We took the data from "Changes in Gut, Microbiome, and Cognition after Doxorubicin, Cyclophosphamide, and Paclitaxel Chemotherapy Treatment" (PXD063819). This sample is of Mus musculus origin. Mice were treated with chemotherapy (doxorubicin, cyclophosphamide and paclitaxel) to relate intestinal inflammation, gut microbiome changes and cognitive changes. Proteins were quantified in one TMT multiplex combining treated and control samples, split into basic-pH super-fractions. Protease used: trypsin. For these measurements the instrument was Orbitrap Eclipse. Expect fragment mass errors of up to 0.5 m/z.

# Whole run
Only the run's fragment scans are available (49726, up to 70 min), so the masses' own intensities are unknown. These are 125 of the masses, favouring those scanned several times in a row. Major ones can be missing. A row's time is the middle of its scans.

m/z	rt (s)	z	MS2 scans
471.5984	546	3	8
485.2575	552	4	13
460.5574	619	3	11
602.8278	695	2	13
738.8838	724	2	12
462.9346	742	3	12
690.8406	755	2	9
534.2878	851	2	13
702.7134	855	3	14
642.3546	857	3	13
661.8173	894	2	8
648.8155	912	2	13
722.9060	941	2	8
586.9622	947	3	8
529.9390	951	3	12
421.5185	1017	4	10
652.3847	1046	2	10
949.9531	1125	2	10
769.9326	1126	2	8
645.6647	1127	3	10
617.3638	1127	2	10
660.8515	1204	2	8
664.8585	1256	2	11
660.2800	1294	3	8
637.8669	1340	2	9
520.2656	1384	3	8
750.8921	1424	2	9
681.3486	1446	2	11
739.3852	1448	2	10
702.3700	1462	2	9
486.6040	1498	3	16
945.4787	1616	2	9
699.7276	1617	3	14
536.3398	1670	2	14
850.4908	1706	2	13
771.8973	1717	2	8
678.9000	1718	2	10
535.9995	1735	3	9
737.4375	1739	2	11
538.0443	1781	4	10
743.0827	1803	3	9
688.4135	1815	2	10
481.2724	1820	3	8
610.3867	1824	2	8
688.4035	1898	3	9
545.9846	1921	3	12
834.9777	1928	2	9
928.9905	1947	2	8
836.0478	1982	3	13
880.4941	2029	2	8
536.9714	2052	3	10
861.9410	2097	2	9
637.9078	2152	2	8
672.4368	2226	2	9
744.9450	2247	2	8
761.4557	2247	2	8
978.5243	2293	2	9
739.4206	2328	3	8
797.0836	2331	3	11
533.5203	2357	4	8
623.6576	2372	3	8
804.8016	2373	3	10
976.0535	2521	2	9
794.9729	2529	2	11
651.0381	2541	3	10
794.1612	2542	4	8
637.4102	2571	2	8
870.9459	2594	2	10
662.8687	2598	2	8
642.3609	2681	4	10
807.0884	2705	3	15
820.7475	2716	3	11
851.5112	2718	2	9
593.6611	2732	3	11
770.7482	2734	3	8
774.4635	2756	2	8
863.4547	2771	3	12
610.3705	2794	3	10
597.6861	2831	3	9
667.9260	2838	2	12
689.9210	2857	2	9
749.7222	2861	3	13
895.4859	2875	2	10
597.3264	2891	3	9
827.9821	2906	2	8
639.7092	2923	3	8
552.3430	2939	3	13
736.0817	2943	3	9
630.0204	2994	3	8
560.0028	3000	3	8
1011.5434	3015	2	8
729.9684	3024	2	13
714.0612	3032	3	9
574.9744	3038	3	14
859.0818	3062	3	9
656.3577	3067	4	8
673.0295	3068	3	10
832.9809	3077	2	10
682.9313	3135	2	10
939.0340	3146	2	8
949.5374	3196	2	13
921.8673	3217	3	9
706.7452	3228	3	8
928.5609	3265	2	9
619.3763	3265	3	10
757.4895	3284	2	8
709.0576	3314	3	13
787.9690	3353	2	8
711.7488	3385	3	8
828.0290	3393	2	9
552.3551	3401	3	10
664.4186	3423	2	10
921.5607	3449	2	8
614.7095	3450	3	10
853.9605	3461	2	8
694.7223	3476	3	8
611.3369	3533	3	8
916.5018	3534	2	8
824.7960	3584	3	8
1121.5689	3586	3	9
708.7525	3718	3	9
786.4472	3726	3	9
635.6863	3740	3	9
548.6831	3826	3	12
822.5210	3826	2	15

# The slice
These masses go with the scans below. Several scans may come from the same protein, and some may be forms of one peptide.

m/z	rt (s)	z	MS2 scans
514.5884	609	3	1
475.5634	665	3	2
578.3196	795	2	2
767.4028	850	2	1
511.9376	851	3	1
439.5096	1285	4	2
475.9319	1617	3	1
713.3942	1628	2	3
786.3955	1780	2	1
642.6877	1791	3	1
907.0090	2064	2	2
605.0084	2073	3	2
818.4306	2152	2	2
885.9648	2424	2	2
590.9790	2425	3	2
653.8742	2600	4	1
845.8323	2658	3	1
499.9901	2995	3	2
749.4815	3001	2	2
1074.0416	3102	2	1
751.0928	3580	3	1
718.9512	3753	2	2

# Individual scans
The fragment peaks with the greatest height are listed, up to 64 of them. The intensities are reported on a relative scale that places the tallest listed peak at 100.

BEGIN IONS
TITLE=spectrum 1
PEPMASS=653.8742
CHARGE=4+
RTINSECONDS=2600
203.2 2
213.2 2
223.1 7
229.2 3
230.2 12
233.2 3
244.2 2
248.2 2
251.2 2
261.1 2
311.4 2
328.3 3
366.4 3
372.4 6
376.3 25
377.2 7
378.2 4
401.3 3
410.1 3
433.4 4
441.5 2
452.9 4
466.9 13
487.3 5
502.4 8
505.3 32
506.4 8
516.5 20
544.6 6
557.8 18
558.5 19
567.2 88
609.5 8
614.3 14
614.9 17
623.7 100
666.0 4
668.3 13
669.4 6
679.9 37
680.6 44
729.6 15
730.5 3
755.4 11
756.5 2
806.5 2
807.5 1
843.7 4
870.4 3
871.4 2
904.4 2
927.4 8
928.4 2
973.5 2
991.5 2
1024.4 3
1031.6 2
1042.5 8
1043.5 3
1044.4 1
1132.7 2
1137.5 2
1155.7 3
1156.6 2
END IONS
Peak assignments: 623.7: b8 2+, 567.2: b7 2+, 679.9: b9 2+, 505.3: y2, 376.3: y1, 516.5: b6 2+, 729.6: b10 2+, 668.3: y3, 466.9: b5 2+, 755.4: y4, 927.4: y6, 506.4: y2 iso1, 1042.5: y7, 377.2: y1 iso1, 669.4: y3 iso1, 487.3: y2-H2O, 843.7: b12 2+, 1155.7: y8, 1043.5: y7 iso1, 870.4: y5, 1024.4: y7-H2O, 366.4: b3 2+, 1156.6: y8 iso1, 756.5: y4 iso1, 1132.7: b7, 1031.6: b6, 928.4: y6 iso1, 871.4: y5 iso1
Peptide: (tmt)-K(tmt)SGNSVTLLVLDGDSYEK(tmt)
Est. probability: 99%
Other contenders: -

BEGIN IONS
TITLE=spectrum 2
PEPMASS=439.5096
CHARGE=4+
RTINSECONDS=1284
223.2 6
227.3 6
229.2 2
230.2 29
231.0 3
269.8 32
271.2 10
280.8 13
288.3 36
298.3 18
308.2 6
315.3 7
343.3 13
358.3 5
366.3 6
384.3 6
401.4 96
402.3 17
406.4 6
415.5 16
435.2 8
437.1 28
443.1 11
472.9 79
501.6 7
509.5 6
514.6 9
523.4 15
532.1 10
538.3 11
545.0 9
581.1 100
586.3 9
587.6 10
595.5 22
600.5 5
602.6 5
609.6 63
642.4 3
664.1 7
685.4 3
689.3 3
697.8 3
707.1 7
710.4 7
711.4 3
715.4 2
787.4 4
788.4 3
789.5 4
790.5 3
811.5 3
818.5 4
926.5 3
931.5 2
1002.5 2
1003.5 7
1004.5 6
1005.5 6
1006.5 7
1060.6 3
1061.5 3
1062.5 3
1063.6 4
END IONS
Peak assignments: 581.1: b6 2+, 401.4: y3, 472.9: b4 2+, 609.6: b7 2+, 288.3: y2, 269.8: y4 2+, 595.5: y5, 298.3: y5 2+, 402.3: y3 iso1, 415.5: b3 2+, 523.4: b5 2+, 343.3: b1, 538.3: y4, 271.2: y2-NH3 or y7 3+, 514.6: b5-H2O 2+, 710.4: y6, 315.3: a1, 707.1: y10 2+, 384.3: y3-NH3, 811.5: y7, 926.5: y8, 711.4: y6 iso1, 642.4: y9 2+
Peptide: (tmt)-IEK(tmt)DTDGHLIR
Est. probability: 99%
Other contenders: -

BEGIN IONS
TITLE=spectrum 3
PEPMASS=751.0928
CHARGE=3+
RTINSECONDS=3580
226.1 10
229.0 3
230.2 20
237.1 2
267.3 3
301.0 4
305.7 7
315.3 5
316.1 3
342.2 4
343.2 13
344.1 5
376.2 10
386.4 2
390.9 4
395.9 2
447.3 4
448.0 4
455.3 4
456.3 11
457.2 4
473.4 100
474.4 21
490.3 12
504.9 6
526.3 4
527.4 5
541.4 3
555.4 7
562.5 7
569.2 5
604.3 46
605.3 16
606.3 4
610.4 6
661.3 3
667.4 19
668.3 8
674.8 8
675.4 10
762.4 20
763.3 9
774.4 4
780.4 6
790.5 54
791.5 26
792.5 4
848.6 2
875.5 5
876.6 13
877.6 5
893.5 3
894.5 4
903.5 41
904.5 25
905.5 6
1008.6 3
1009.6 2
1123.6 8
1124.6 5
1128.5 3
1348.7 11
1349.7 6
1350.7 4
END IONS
Peak assignments: 473.4: y2, 474.4: y2 iso1, 762.4: y5-H2O, 667.4: y4, 876.6: y6-NH3, 343.2: b1, 490.3: b2, 456.3: y2-NH3, 376.2: y1, 763.3: y5-H2O iso1, 674.8: y10 2+, 668.3: y4 iso1, 305.7: y3 2+, 610.4: y3, 504.9: y7 2+, 780.4: y5, 877.6: y6-NH3 iso1, 875.5: y6-H2O, 315.3: a1, 457.2: y2-NH3 iso1, 455.3: y2-H2O, 447.3: y6 2+, 893.5: y6, 1008.6: y7, 237.1: y2 2+
Peptide: (tmt)-LFDWIPQNDLLGHPK(tmt)
Est. probability: 99%
Other contenders: -

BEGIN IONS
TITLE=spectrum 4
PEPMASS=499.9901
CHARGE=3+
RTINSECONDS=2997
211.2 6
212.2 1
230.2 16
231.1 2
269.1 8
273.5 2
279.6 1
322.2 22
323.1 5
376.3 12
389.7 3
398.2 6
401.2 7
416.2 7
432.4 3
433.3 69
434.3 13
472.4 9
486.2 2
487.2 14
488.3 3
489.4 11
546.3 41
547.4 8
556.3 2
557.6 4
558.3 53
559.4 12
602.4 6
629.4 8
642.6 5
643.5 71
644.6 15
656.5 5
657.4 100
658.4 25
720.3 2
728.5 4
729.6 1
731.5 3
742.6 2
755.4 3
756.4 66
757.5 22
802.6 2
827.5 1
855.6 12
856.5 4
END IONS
Peak assignments: 657.4: b4, 643.5: y4, 433.3: y2, 756.4: b5, 558.3: b3, 546.3: y3, 658.4: b4 iso1, 322.2: y4 2+, 757.5: b5 iso1, 644.6: y4 iso1, 487.2: b2, 434.3: y2 iso1, 855.6: b6, 376.3: y1, 559.4: b3 iso1, 547.4: y3 iso1, 629.4: a4, 856.5: b6 iso1, 488.3: b2 iso1, 742.6: y5
Peptide: (tmt)-WAAVVVPLGK(tmt)
Est. probability: 99%
Other contenders: -

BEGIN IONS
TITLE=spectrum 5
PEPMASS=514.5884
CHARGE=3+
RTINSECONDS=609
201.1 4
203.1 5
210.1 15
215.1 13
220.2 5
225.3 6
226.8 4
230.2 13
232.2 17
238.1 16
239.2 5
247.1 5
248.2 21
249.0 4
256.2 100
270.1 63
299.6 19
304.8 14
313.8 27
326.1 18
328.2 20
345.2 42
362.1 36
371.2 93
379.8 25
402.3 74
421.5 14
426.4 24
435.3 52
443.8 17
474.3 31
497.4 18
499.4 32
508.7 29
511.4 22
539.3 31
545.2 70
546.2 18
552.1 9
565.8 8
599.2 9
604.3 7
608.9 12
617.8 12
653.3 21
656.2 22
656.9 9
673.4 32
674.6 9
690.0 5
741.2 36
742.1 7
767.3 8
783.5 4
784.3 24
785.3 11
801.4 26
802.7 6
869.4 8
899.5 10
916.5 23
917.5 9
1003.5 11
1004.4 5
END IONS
Peak assignments: 371.2: b5 2+, 402.3: b2, 545.2: y5, 270.1: b3 2+, 435.3: b6 2+, 345.2: y3, 741.2: b5, 673.4: y6, 499.4: b7 2+, 539.3: b3, 474.3: y4, 508.7: p-H2O 3+, 313.8: b4 2+, 801.4: y7, 426.4: b6-H2O 2+, 916.5: y8, 328.2: y3-NH3 or y6-H2O 2+, 546.2: y5 iso1, 232.2: y2, 1003.5: y9, 899.5: y8-NH3, 917.5: y8 iso1, 599.2: b9 2+, 869.4: b6, 742.1: b5 iso1, 1004.4: y9 iso1, 783.5: y7-H2O
Peptide: (tmt)-GDHSDQQAELGR
Est. probability: 99%
Other contenders: -

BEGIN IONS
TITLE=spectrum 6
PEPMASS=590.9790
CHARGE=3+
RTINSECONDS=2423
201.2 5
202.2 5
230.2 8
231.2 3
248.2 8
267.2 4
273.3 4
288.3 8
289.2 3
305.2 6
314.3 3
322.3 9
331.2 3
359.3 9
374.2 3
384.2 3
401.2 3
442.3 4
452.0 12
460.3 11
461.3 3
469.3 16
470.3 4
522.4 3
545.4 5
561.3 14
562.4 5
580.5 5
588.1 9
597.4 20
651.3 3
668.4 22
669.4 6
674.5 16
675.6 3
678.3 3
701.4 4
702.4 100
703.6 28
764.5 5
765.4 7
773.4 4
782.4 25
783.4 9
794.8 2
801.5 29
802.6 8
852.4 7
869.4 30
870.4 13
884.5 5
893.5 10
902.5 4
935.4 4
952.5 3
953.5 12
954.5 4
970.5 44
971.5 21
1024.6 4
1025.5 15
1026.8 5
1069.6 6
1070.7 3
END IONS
Peak assignments: 702.4: b4, 970.5: y8, 869.4: y7, 801.5: b5, 782.4: y6, 668.4: y5, 971.5: y8 iso1, 597.4: y4, 469.3: y3, 674.5: a4, 561.3: a3, 870.4: y7 iso1, 452.0: b6 2+, 953.5: y8-NH3, 460.3: b2, 588.1: b9 2+, 359.3: b1, 322.3: y2, 783.4: y6 iso1, 802.6: b5 iso1, 765.4: y6-NH3, 852.4: y7-NH3, 669.4: y5 iso1, 305.2: y2-NH3, 1069.6: y9, 884.5: b6-H2O, 902.5: b6, 470.3: y3 iso1, 954.5: y8-NH3 iso1, 442.3: b2-H2O, 1070.7: y9 iso1, 651.3: y5-NH3, 461.3: b2 iso1, 331.2: a1, 952.5: y8-H2O
Peptide: (tmt)-ETEIVTSNAQFFR
Est. probability: 99%
Other contenders: -

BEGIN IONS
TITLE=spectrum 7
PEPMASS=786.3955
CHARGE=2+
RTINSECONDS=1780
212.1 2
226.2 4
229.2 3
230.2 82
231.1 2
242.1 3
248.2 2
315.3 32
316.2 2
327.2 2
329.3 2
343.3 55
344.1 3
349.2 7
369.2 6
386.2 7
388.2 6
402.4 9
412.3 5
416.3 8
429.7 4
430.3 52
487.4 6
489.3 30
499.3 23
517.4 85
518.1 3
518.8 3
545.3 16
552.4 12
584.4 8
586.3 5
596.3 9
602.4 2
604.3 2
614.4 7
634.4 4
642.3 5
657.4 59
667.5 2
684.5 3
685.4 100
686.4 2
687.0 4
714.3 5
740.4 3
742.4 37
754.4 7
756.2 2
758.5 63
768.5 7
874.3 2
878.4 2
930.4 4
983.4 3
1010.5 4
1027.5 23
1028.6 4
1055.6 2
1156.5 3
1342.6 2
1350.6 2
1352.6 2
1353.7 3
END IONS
Peak assignments: 517.4: a2 or y4, 1027.5: y9, 499.3: y4-H2O, 545.3: b2, 416.3: b1, 614.4: a3, 386.2: y3, 388.2: a1, 369.2: y3-NH3, 642.3: b3, 586.3: y5-H2O, 930.4: y8, 1010.5: y9-NH3, 1028.6: y9 iso1, 1156.5: y10, 604.3: y5, 1055.6: b7
Peptide: (tmt)-WEPPQTSMPNR
Est. probability: 99%
Other contenders: -

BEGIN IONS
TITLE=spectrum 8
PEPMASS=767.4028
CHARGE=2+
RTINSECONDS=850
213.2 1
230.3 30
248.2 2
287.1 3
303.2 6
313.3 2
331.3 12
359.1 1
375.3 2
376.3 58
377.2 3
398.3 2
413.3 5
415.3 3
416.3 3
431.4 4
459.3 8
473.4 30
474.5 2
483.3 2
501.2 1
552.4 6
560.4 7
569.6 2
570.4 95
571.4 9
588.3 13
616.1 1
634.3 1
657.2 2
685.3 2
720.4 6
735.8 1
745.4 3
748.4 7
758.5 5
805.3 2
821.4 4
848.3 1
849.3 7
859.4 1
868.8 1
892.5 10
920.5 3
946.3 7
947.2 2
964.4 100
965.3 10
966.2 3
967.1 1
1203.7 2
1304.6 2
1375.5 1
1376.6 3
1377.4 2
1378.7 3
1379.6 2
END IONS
Peak assignments: 964.4: b6, 570.4: y3, 376.3: y1, 473.4: y2, 588.3: b3, 331.3: b1, 965.3: b6 iso1, 571.4: y3 iso1, 459.3: b2, 849.3: b5, 560.4: a3, 748.4: b4, 552.4: y3-H2O, 303.2: a1, 720.4: a4, 758.5: p-H2O 2+, 431.4: a2, 821.4: a5, 377.2: y1 iso1, 474.5: y2 iso1
Peptide: (tmt)-TQEC(cam)TDPPK(tmt)
Est. probability: 99%
Other contenders: -

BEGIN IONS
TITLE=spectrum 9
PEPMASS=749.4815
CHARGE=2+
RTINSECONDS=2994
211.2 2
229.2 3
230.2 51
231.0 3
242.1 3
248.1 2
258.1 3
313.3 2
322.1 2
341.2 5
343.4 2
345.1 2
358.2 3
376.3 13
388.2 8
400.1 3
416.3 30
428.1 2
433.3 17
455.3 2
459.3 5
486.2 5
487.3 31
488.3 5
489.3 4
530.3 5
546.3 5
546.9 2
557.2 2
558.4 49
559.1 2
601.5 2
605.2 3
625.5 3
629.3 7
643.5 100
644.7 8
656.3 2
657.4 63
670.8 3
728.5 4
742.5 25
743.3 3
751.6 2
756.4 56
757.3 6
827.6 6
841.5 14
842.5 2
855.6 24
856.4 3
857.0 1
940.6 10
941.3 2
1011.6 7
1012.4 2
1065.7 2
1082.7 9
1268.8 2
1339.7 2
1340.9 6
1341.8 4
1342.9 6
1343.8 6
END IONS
The same neutral mass as scan 4, at another charge and at about the same time. The peaks in common include that scan's b4, b5, b6, y1, y2, y3, y4 and y5.
Peak assignments: 643.5: y4, 657.4: b4, 756.4: b5, 558.4: b3, 487.3: b2, 416.3: b1, 742.5: y5, 855.6: b6, 433.3: y2, 841.5: y6, 376.3: y1, 940.6: y7, 1082.7: y9, 388.2: a1, 1011.6: y8, 629.3: a4, 757.3: b5 iso1, 827.6: a6, 546.3: y3, 459.3: a2, 530.3: a3, 488.3: b2 iso1, 728.5: a5, 743.3: y5 iso1, 856.4: b6 iso1, 358.2: y1-H2O, 842.5: y6 iso1, 1012.4: y8 iso1
Peptide: (tmt)-WAAVVVPLGK(tmt)
Est. probability: 99%
Other contenders: -

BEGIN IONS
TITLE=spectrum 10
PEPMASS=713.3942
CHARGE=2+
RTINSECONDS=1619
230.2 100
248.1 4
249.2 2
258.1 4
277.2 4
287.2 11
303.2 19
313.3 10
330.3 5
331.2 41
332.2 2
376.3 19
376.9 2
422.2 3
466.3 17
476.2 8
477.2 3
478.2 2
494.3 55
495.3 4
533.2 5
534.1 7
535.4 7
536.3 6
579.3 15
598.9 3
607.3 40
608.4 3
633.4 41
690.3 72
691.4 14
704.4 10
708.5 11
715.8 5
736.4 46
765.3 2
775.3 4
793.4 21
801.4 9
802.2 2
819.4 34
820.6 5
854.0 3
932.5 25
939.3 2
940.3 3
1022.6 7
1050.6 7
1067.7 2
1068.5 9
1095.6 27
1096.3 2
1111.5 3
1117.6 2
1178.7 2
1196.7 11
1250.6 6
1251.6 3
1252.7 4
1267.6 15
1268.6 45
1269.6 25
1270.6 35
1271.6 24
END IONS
Peak assignments: 690.3: y4, 494.3: b2, 736.4: b4, 633.4: y3, 331.2: b1, 607.3: b3, 819.4: y5, 1095.6: y7, 932.5: y6, 793.4: b5, 303.2: a1, 376.3: y1, 466.3: a2, 579.3: a3, 691.4: y4 iso1, 708.5: a4, 704.4: p-H2O 2+, 801.4: y5-H2O, 476.2: b2-H2O, 1050.6: b7, 1022.6: a7, 536.3: y2, 820.6: y5 iso1, 495.3: b2 iso1, 775.3: b5-H2O, 608.4: b3 iso1
Peptide: (tmt)-TYLEGPC(cam)K(tmt)
Est. probability: 99%
Other contenders: -

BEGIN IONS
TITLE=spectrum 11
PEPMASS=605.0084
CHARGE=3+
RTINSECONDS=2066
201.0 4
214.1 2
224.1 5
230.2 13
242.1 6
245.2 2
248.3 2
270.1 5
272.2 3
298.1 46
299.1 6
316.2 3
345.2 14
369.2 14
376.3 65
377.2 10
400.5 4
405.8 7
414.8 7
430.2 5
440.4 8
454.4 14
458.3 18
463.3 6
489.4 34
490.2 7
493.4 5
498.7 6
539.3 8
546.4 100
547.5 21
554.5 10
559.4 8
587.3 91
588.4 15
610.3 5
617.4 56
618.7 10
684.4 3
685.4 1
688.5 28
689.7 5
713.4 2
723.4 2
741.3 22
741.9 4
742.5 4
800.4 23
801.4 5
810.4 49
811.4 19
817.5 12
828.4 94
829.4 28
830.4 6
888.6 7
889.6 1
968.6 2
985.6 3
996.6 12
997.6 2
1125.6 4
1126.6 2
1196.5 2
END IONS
Peak assignments: 546.4: y3, 828.4: b6, 587.3: b3, 376.3: y1, 617.4: y4, 810.4: b6-H2O, 489.4: y2, 688.5: y5, 829.4: b6 iso1, 800.4: y6-NH3 or a6, 741.3: b5, 547.5: y3 iso1, 811.4: b6-H2O iso1, 458.3: b2, 588.4: b3 iso1, 454.4: b7-H2O 2+, 345.2: b1, 817.5: y6, 996.6: b8, 377.2: y1 iso1, 554.5: b9-H2O 2+, 559.4: a3, 490.2: y2 iso1, 888.6: y7, 498.7: b8 2+, 463.3: b7 2+, 430.2: a2, 689.7: y5 iso1, 493.4: y8 2+, 1125.6: b9, 684.4: b4, 985.6: y8, 723.4: b5-H2O, 997.6: b8 iso1, 245.2: y2 2+, 1196.5: b10, 1126.6: b9 iso1, 889.6: y7 iso1, 685.4: b4 iso1
Peptide: (tmt)-DIEPGSPAEAAGLK(tmt)
Est. probability: 99%
Other contenders: -

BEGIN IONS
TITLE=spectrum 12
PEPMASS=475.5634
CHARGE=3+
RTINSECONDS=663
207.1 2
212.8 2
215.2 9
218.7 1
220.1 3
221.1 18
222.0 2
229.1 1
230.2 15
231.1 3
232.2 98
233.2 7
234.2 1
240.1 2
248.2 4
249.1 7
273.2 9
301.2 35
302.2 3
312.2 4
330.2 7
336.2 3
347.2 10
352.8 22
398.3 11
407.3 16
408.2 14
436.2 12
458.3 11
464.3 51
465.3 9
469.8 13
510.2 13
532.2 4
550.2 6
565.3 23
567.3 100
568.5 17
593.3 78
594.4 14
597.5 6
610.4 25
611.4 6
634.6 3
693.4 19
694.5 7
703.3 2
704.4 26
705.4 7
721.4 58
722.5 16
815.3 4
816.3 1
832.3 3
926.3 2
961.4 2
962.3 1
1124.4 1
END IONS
Peak assignments: 567.3: y5, 232.2: y2, 593.3: b3, 721.4: b4, 464.3: b2, 301.2: b1, 704.4: y6, 565.3: a3, 352.8: y6 2+, 693.4: a4, 722.5: b4 iso1, 594.4: b3 iso1, 510.2: y4, 469.8: p-H2O 3+, 436.2: a2, 458.3: b6 2+, 347.2: y3, 273.2: a1, 215.2: y2-NH3, 465.3: b2 iso1, 330.2: y3-NH3, 705.4: y6 iso1, 597.5: b8 2+, 550.2: y5-NH3, 815.3: y7-NH3, 832.3: y7, 703.3: b4-H2O, 961.4: y8, 1124.4: y9, 962.3: y8 iso1, 816.3: y7-NH3 iso1
Peptide: (tmt)-AYEQHGYDGR
Est. probability: 99%
Other contenders: -

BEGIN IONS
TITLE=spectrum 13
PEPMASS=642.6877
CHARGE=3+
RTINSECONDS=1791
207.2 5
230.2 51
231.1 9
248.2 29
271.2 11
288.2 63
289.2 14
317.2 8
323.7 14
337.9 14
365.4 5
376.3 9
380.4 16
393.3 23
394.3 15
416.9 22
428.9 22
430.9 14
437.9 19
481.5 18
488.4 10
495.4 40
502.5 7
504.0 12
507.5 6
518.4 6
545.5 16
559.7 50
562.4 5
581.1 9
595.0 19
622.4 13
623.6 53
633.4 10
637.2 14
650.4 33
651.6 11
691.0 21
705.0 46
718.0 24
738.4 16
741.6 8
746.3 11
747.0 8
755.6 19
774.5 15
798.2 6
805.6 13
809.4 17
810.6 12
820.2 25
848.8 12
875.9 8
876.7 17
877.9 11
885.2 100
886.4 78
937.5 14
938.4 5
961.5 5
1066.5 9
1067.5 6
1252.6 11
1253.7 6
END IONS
Peak assignments: 288.2: y2, 623.6: b7 2+, 559.7: b5 2+, 705.0: b8 2+, 495.4: b4 2+, 820.2: b10 2+, 595.0: b6 2+, 755.6: b9 2+, 809.4: y7, 876.7: b11 2+, 738.4: y6, 937.5: y8, 430.9: b3 2+, 337.9: b2 2+, 805.6: y11 2+, 810.6: y7 iso1, 1252.6: y10, 271.2: y2-NH3, 1066.5: y9, 317.2: b1, 1253.7: y10 iso1, 518.4: y4, 1067.5: y9 iso1, 961.5: a4, 938.4: y8 iso1
Peptide: (tmt)-SK(tmt)WEQAGYTELR
Est. probability: 99%
Other contenders: -

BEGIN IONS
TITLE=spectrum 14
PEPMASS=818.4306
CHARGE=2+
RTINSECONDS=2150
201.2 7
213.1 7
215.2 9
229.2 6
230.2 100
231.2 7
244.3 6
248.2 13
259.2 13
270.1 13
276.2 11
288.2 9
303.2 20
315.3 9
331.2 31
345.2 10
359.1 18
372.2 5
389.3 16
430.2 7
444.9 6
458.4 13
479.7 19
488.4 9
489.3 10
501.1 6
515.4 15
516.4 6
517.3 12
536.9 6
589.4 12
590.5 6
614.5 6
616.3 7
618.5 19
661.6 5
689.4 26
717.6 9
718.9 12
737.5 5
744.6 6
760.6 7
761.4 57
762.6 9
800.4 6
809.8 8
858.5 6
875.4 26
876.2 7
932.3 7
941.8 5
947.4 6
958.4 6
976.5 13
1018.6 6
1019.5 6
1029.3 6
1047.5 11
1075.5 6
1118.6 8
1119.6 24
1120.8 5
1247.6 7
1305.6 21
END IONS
Peak assignments: 761.4: y7, 331.2: b1, 875.4: b6, 689.4: b4, 1119.6: y11, 1305.6: y12, 303.2: a1, 618.5: b3, 389.3: y3, 259.2: y2-NH3, 976.5: b7, 517.3: b2, 589.4: y5, 1047.5: b8, 276.2: y2, 489.3: a2, 762.6: y7 iso1, 1118.6: b9, 876.2: b6 iso1, 1247.6: b10, 1019.5: a8, 1018.6: y10, 947.4: y9, 958.4: b7-H2O, 1120.8: y11 iso1
Peptide: (tmt)-TWTAADTAAEITR
Est. probability: 99%
Other contenders: -

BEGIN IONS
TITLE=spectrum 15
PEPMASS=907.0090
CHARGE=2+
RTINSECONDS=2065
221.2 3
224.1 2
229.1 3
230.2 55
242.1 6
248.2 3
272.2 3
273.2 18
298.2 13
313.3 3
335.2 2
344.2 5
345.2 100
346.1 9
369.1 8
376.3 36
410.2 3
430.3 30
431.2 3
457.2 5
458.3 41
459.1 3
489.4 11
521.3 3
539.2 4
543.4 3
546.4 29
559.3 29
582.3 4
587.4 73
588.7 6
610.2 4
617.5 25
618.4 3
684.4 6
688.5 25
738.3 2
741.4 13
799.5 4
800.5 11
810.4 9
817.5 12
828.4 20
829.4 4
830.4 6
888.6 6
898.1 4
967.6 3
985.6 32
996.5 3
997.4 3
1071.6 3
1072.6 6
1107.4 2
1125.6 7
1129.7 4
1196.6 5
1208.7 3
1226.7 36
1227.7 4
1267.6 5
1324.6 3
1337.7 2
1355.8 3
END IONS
The same neutral mass as scan 11, at another charge and at about the same time. Recurring here: that scan's y1, y2, y3, y4, y5, y6, y7 and y8.
Peak assignments: 345.2: b1, 587.4: b3, 458.3: b2, 376.3: y1, 1226.7: y11, 985.6: y8, 430.3: a2, 559.3: a3, 546.4: y3, 688.5: y5, 617.5: y4, 828.4: b6, 741.4: b5, 817.5: y6, 800.5: a6 or y6-NH3, 489.4: y2, 810.4: b6-H2O, 1125.6: b9, 1072.6: y9, 684.4: b4, 888.6: y7, 1196.6: b10, 1267.6: b11, 898.1: p-H2O 2+, 1129.7: y10, 1227.7: y11 iso1, 799.5: y6-H2O, 829.4: b6 iso1, 459.1: b2 iso1, 1355.8: y12, 1324.6: b12, 618.4: y4 iso1, 1208.7: y11-H2O, 967.6: y8-H2O, 996.5: b8, 1337.7: y12-H2O
Peptide: (tmt)-DIEPGSPAEAAGLK(tmt)
Est. probability: 99%
Other contenders: -

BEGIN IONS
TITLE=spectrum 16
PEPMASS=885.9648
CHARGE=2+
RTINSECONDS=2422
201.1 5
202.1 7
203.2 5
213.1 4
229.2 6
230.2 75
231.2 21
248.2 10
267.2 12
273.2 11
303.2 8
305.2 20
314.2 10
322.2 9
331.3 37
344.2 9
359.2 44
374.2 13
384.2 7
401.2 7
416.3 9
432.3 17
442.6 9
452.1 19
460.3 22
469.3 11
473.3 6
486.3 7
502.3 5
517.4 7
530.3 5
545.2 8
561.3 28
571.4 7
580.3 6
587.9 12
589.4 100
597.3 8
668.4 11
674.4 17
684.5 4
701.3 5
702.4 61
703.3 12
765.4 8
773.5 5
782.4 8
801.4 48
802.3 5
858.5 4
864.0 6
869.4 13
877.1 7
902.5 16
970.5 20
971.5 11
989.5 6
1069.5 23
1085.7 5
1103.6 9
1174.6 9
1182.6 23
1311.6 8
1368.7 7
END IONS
The same neutral mass as scan 6, in a different charge state and at about the same time. Recurring here: that scan's y2, y3, y4, y5, y6, y7, y8 and y9.
Peak assignments: 589.4: b3, 702.4: b4, 801.4: b5, 359.2: b1, 331.3: a1, 561.3: a3, 1182.6: y10, 1069.5: y9, 460.3: b2, 970.5: y8, 305.2: y2-NH3, 432.3: a2, 674.4: a4, 902.5: b6, 869.4: y7, 703.3: b4 iso1, 668.4: y5, 469.3: y3, 322.2: y2, 1103.6: b8, 1174.6: b9, 782.4: y6, 1311.6: y11, 597.3: y4, 765.4: y6-NH3, 877.1: p-H2O 2+, 571.4: b3-H2O, 580.3: y4-NH3, 989.5: b7, 802.3: b5 iso1, 1085.7: b8-H2O, 773.5: a5, 684.5: b4-H2O
Peptide: (tmt)-ETEIVTSNAQFFR
Est. probability: 99%
Other contenders: -

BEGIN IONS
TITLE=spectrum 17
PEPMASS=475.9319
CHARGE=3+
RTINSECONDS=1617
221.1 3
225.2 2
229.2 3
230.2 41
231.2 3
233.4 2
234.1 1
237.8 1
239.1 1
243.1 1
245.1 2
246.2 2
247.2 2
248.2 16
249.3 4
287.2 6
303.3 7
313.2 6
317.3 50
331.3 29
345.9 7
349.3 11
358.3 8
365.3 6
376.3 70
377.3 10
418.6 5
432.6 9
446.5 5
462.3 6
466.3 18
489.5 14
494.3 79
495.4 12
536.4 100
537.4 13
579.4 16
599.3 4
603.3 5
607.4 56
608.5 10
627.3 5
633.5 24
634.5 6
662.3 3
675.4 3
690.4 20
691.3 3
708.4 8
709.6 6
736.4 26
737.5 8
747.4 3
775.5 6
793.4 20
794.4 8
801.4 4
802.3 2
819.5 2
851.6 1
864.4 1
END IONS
The same neutral mass as scan 10, in a different charge state and at about the same time. Recurring here: that scan's b3, b4, b5, y1, y2, y3, y4 and y5.
Peak assignments: 536.4: y2, 494.3: b2, 376.3: y1, 607.4: b3, 317.3: y3 2+, 331.3: b1, 736.4: b4, 633.5: y3, 690.4: y4, 793.4: b5, 466.3: a2, 579.4: a3, 537.4: y2 iso1, 495.4: b2 iso1, 608.5: b3 iso1, 377.3: y1 iso1, 358.3: y1-H2O, 794.4: b5 iso1, 737.5: b4 iso1, 345.9: y4 2+, 303.3: a1, 775.5: b5-H2O, 634.5: y3 iso1, 691.3: y4 iso1, 819.5: y5
Peptide: (tmt)-TYLEGPC(cam)K(tmt)
Est. probability: 99%
Other contenders: -

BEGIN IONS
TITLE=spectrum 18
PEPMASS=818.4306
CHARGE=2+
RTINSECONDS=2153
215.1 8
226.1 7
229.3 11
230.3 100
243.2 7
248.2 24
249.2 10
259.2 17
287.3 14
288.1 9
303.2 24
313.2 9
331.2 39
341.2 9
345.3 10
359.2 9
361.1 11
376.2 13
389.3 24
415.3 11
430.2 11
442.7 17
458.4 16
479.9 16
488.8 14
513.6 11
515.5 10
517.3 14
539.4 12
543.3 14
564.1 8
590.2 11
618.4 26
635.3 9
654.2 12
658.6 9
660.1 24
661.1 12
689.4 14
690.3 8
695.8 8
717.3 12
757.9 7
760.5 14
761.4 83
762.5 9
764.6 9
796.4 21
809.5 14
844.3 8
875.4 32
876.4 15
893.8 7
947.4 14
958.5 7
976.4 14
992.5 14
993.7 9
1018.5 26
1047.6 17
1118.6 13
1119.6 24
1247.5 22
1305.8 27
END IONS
Same precursor as scan 14 and at about the same time. The peaks in common include scan 14's b9, b10, y3, y7, y9, y10, y11 and y12.
Peak assignments: 761.4: y7, 331.2: b1, 875.4: b6, 1305.8: y12, 618.4: b3, 1018.5: y10, 1119.6: y11, 303.2: a1, 389.3: y3, 1247.5: b10, 1047.6: b8, 259.2: y2-NH3, 876.4: y8, 976.4: b7, 689.4: b4, 760.5: b5, 947.4: y9, 809.5: p-H2O 2+, 517.3: b2, 1118.6: b9, 762.5: y7 iso1, 690.3: b4 iso1, 958.5: b7-H2O
Peptide: (tmt)-TWTAADTAAEITR
Est. probability: 99%
Other contenders: -

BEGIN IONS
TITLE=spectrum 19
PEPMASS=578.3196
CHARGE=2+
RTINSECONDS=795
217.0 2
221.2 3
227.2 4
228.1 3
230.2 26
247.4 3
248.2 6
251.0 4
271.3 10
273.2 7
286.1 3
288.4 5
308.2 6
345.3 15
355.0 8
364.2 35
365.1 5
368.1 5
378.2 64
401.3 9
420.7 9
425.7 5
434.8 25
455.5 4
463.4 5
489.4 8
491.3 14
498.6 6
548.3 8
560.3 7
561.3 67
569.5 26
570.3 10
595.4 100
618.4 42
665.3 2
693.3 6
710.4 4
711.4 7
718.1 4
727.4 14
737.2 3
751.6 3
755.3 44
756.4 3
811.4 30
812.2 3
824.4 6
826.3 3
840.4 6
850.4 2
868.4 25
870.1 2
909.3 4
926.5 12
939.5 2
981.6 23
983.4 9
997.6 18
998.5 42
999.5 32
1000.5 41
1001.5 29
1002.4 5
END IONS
Compared with scan 2, this peptide measures about 599.38 Da lighter. Recurring here: that scan's y3, y5, y6 and y7.
Peak assignments: 595.4: y5, 561.3: b3, 378.2: b5 2+, 755.3: b5, 618.4: b4, 811.4: y7, 569.5: p-H2O 2+, 434.8: b6 2+, 868.4: b6, 981.6: b7, 345.3: b1, 727.4: a5, 491.3: b7 2+, 271.3: y2-NH3, 401.3: y3, 693.3: y6-NH3, 710.4: y6, 756.4: b5 iso1, 850.4: b6-H2O
Peptide: (tmt)-DTDGHLIR
Est. probability: 99%
Other contenders: -

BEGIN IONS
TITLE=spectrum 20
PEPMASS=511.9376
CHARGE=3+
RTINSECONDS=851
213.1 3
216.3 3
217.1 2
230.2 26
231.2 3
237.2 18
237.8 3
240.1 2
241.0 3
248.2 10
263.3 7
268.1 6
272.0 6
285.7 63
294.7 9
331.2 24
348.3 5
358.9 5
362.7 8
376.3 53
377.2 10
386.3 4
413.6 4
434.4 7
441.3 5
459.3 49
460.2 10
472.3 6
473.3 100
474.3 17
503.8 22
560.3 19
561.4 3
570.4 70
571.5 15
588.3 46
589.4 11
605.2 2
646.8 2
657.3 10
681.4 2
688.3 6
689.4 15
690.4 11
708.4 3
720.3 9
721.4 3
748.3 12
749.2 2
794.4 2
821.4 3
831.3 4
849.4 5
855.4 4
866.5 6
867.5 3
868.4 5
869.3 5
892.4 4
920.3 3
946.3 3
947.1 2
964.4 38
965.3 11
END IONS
Same neutral mass as scan 8, in a different charge state and at about the same time. The peaks in common include scan 8's b2, b3, b4, b5, b6, y1, y2 and y3.
Peak assignments: 473.3: y2, 570.4: y3, 285.7: y3 2+, 376.3: y1, 459.3: b2, 588.3: b3, 964.4: b6, 230.2: b2 2+, 331.2: b1, 560.3: a3, 237.2: y2 2+, 474.3: y2 iso1, 571.5: y3 iso1, 748.3: b4, 589.4: b3 iso1, 965.3: b6 iso1, 460.2: b2 iso1, 377.2: y1 iso1, 294.7: b3 2+, 849.4: b5, 441.3: b2-H2O, 831.3: b5-H2O, 749.2: b4 iso1
Peptide: (tmt)-TQEC(cam)TDPPK(tmt)
Est. probability: 99%
Other contenders: -

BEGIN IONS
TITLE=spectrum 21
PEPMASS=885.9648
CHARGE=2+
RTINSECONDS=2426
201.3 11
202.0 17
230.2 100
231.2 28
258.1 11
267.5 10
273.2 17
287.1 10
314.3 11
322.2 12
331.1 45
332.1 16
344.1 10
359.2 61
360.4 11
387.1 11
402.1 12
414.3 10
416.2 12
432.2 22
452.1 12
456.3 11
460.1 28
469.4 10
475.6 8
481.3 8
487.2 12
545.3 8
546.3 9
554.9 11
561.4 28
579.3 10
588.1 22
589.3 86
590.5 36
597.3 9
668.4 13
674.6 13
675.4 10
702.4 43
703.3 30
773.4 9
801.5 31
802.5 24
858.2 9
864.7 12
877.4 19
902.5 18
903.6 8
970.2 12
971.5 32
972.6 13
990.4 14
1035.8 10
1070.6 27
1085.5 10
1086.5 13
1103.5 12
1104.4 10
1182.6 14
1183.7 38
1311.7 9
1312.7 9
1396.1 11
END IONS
The same precursor as scan 16 and at about the same time. Recurring here: scan 16's b6, b8, y2, y3, y4, y5, y10 and y11.
Peak assignments: 589.3: b3, 359.2: b1, 331.1: a1, 702.4: b4, 971.5: b7-H2O, 801.5: b5, 561.4: a3, 902.5: b6, 1182.6: y10, 972.6: b7-H2O iso1, 668.4: y5, 1086.5: b8-NH3, 322.2: y2, 1103.5: b8, 360.4: b1 iso1, 579.3: y4-H2O, 469.4: y3, 1085.5: b8-H2O, 597.3: y4, 773.4: a5, 1311.7: y11, 903.6: b6 iso1
Peptide: (tmt)-ETEIVTSNAQFFR
Est. probability: 99%
Other contenders: -

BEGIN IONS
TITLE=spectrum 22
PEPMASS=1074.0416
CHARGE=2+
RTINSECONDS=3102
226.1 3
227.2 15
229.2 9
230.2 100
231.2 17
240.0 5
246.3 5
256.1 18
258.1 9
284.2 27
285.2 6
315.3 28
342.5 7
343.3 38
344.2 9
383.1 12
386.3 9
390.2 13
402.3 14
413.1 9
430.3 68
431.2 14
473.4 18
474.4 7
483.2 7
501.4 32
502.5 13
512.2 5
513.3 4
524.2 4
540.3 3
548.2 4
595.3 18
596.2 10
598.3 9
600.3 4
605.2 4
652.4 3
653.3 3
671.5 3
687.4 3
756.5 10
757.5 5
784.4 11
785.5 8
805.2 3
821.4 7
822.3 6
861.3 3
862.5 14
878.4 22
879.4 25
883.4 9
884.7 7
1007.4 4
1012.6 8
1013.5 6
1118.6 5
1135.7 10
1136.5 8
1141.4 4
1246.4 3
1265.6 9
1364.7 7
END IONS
Peak assignments: 430.3: b2, 343.3: b1, 501.4: b3, 315.3: a1, 878.4: y7, 595.3: y4, 473.4: a3, 431.2: b2 iso1, 402.3: a2, 502.5: b3 iso1, 784.4: b5, 756.5: a5, 1135.7: y9, 883.4: b6, 229.2: y2-NH3, 598.3: b4, 1012.6: b7, 1136.5: y9 iso1, 821.4: y6, 483.2: b3-H2O, 1013.5: b7 iso1, 246.3: y2, 1118.6: y9-NH3, 1007.4: y8, 1246.4: y10-H2O, 861.3: y7-NH3
Peptide: (tmt)-LSAPWVEQEGPEYWAR
Est. probability: 99%
Other contenders: -

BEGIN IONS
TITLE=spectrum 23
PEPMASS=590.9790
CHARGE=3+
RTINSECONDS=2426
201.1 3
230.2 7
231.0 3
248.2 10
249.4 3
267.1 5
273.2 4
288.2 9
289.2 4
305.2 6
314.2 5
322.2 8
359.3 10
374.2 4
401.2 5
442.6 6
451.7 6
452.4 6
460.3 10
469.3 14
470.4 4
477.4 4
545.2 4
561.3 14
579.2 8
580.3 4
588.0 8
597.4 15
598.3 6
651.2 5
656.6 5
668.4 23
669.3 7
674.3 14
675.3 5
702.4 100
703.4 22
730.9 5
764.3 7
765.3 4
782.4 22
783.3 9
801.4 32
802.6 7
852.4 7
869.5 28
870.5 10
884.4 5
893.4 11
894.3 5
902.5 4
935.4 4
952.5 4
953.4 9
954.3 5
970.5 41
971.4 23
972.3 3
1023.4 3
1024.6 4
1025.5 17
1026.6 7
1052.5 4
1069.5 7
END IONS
The same precursor as scan 6 and at about the same time. Recurring here: that scan's y2, y3, y4, y5, y6, y7, y8 and y9.
Peak assignments: 702.4: b4, 970.5: y8, 801.4: b5, 869.5: y7, 971.4: y8 iso1, 668.4: y5, 703.4: b4 iso1, 782.4: y6, 597.4: y4, 561.3: a3, 674.3: a4, 469.3: y3, 359.3: b1, 460.3: b2, 870.5: y7 iso1, 783.3: y6 iso1, 322.2: y2, 588.0: b9 2+, 1069.5: y9, 802.6: b5 iso1, 669.3: y5 iso1, 598.3: y4 iso1, 305.2: y2-NH3, 656.6: y11 2+, 952.5: y8-H2O, 470.4: y3 iso1, 902.5: b6, 1052.5: y9-NH3
Peptide: (tmt)-ETEIVTSNAQFFR
Est. probability: 99%
Other contenders: -

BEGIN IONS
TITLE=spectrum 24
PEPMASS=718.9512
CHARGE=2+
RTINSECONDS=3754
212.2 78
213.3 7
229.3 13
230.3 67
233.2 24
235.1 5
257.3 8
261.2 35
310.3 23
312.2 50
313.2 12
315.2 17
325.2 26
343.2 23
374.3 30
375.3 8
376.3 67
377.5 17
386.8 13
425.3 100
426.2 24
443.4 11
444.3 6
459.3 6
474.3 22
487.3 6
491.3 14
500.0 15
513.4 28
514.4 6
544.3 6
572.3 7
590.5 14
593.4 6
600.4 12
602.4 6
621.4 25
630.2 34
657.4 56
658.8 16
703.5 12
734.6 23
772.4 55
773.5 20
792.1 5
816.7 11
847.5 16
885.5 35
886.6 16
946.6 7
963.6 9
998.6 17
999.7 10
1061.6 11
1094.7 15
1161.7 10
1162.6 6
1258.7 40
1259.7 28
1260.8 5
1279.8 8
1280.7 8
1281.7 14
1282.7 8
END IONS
Peak assignments: 376.3: y1, 621.4: b3, 343.2: b1, 734.6: b4, 474.3: b2, 377.5: y1 iso1, 315.2: a1, 847.5: b5, 1094.7: y7, 491.3: y2, 590.5: y3, 703.5: y4, 1061.6: b7, 816.7: y5, 963.6: y6, 572.3: y3-H2O, 593.4: a3
Peptide: (tmt)-IMFLLVDK(tmt)
Est. probability: 99%
Other contenders: -

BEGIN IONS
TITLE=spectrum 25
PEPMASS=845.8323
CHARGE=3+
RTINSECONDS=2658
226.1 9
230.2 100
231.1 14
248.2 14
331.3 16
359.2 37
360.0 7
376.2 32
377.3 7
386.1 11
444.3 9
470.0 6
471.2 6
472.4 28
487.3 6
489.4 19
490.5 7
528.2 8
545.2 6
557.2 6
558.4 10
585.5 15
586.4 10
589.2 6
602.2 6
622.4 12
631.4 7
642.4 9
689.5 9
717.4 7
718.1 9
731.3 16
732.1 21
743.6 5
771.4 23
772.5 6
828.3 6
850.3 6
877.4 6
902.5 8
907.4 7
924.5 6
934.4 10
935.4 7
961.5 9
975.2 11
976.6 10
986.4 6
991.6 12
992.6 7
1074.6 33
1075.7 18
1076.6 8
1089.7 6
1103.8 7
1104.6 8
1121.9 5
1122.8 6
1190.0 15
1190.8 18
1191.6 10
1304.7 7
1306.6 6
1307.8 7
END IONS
Peak assignments: 359.2: b1, 1074.6: y7, 376.2: y1, 472.4: b2 or y2-NH3, 771.4: b5, 489.4: y2, 1075.7: y7 iso1, 731.3: b9 2+, 331.3: a1, 585.5: b3, 991.6: b7, 934.4: b6, 689.5: y4, 444.3: a2, 642.4: b4, 1104.6: b8, 377.3: y1 iso1, 490.5: y2 iso1, 992.6: b7 iso1, 935.4: b6 iso1, 360.0: b1 iso1, 589.2: y11 3+, 772.5: b5 iso1
Peptide: (tmt)-ELLGEYGLK(tmt)PQC(cam)TVIK(tmt)
Est. probability: 99%
Other contenders: -

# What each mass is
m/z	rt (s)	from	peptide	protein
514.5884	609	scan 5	(tmt)-GDHSDQQAELGR	Acox3
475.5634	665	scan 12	(tmt)-AYEQHGYDGR	a variant or close relative of H2-T3
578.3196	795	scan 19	(tmt)-DTDGHLIR	Pdzk1
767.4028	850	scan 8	(tmt)-TQEC(cam)TDPPK(tmt)	H2-T3
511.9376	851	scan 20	(tmt)-TQEC(cam)TDPPK(tmt)	H2-T3
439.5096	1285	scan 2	(tmt)-IEK(tmt)DTDGHLIR	Pdzk1
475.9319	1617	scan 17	(tmt)-TYLEGPC(cam)K(tmt)	H2-T3
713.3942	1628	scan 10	(tmt)-TYLEGPC(cam)K(tmt)	H2-T3
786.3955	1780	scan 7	(tmt)-WEPPQTSMPNR	H2-T3
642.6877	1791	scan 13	(tmt)-SK(tmt)WEQAGYTELR	H2-T3
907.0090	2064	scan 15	(tmt)-DIEPGSPAEAAGLK(tmt)	Pdzk1
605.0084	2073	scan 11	(tmt)-DIEPGSPAEAAGLK(tmt)	Pdzk1
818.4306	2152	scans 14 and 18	(tmt)-TWTAADTAAEITR	H2-T3
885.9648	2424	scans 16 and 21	(tmt)-ETEIVTSNAQFFR	H2-T3
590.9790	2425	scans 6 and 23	(tmt)-ETEIVTSNAQFFR	H2-T3
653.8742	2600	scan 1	(tmt)-K(tmt)SGNSVTLLVLDGDSYEK(tmt)	Pdzk1
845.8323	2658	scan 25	(tmt)-ELLGEYGLK(tmt)PQC(cam)TVIK(tmt)	Isg15
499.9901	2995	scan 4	(tmt)-WAAVVVPLGK(tmt)	H2-T3 (or a close relative)
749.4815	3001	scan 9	(tmt)-WAAVVVPLGK(tmt)	H2-T3 (or a close relative)
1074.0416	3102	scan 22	(tmt)-LSAPWVEQEGPEYWAR	H2-T3
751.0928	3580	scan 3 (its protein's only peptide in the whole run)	(tmt)-LFDWIPQNDLLGHPK(tmt)	Ugt2a1 (or a close relative) (rests on one peptide)
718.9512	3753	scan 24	(tmt)-IMFLLVDK(tmt)	Pdzk1

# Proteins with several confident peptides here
- Scans 1, 2, 11, 15, 19 and 24: 5 peptides of Na(+)/H(+) exchange regulatory cofactor NHE-RF3 (Pdzk1, Q9JIL4). These scans cover residues 26-36, 77-94, 207-214 and 270-283 of its 519 residues.
- Scans 4, 6, 7, 8, 9, 10, 12, 13, 14, 16, 17, 18, 20, 21, 22 and 23: 9 peptides of H-2 class I histocompatibility antigen, TLA(B) alpha chain (H2-T3, P14432) or of its close relatives.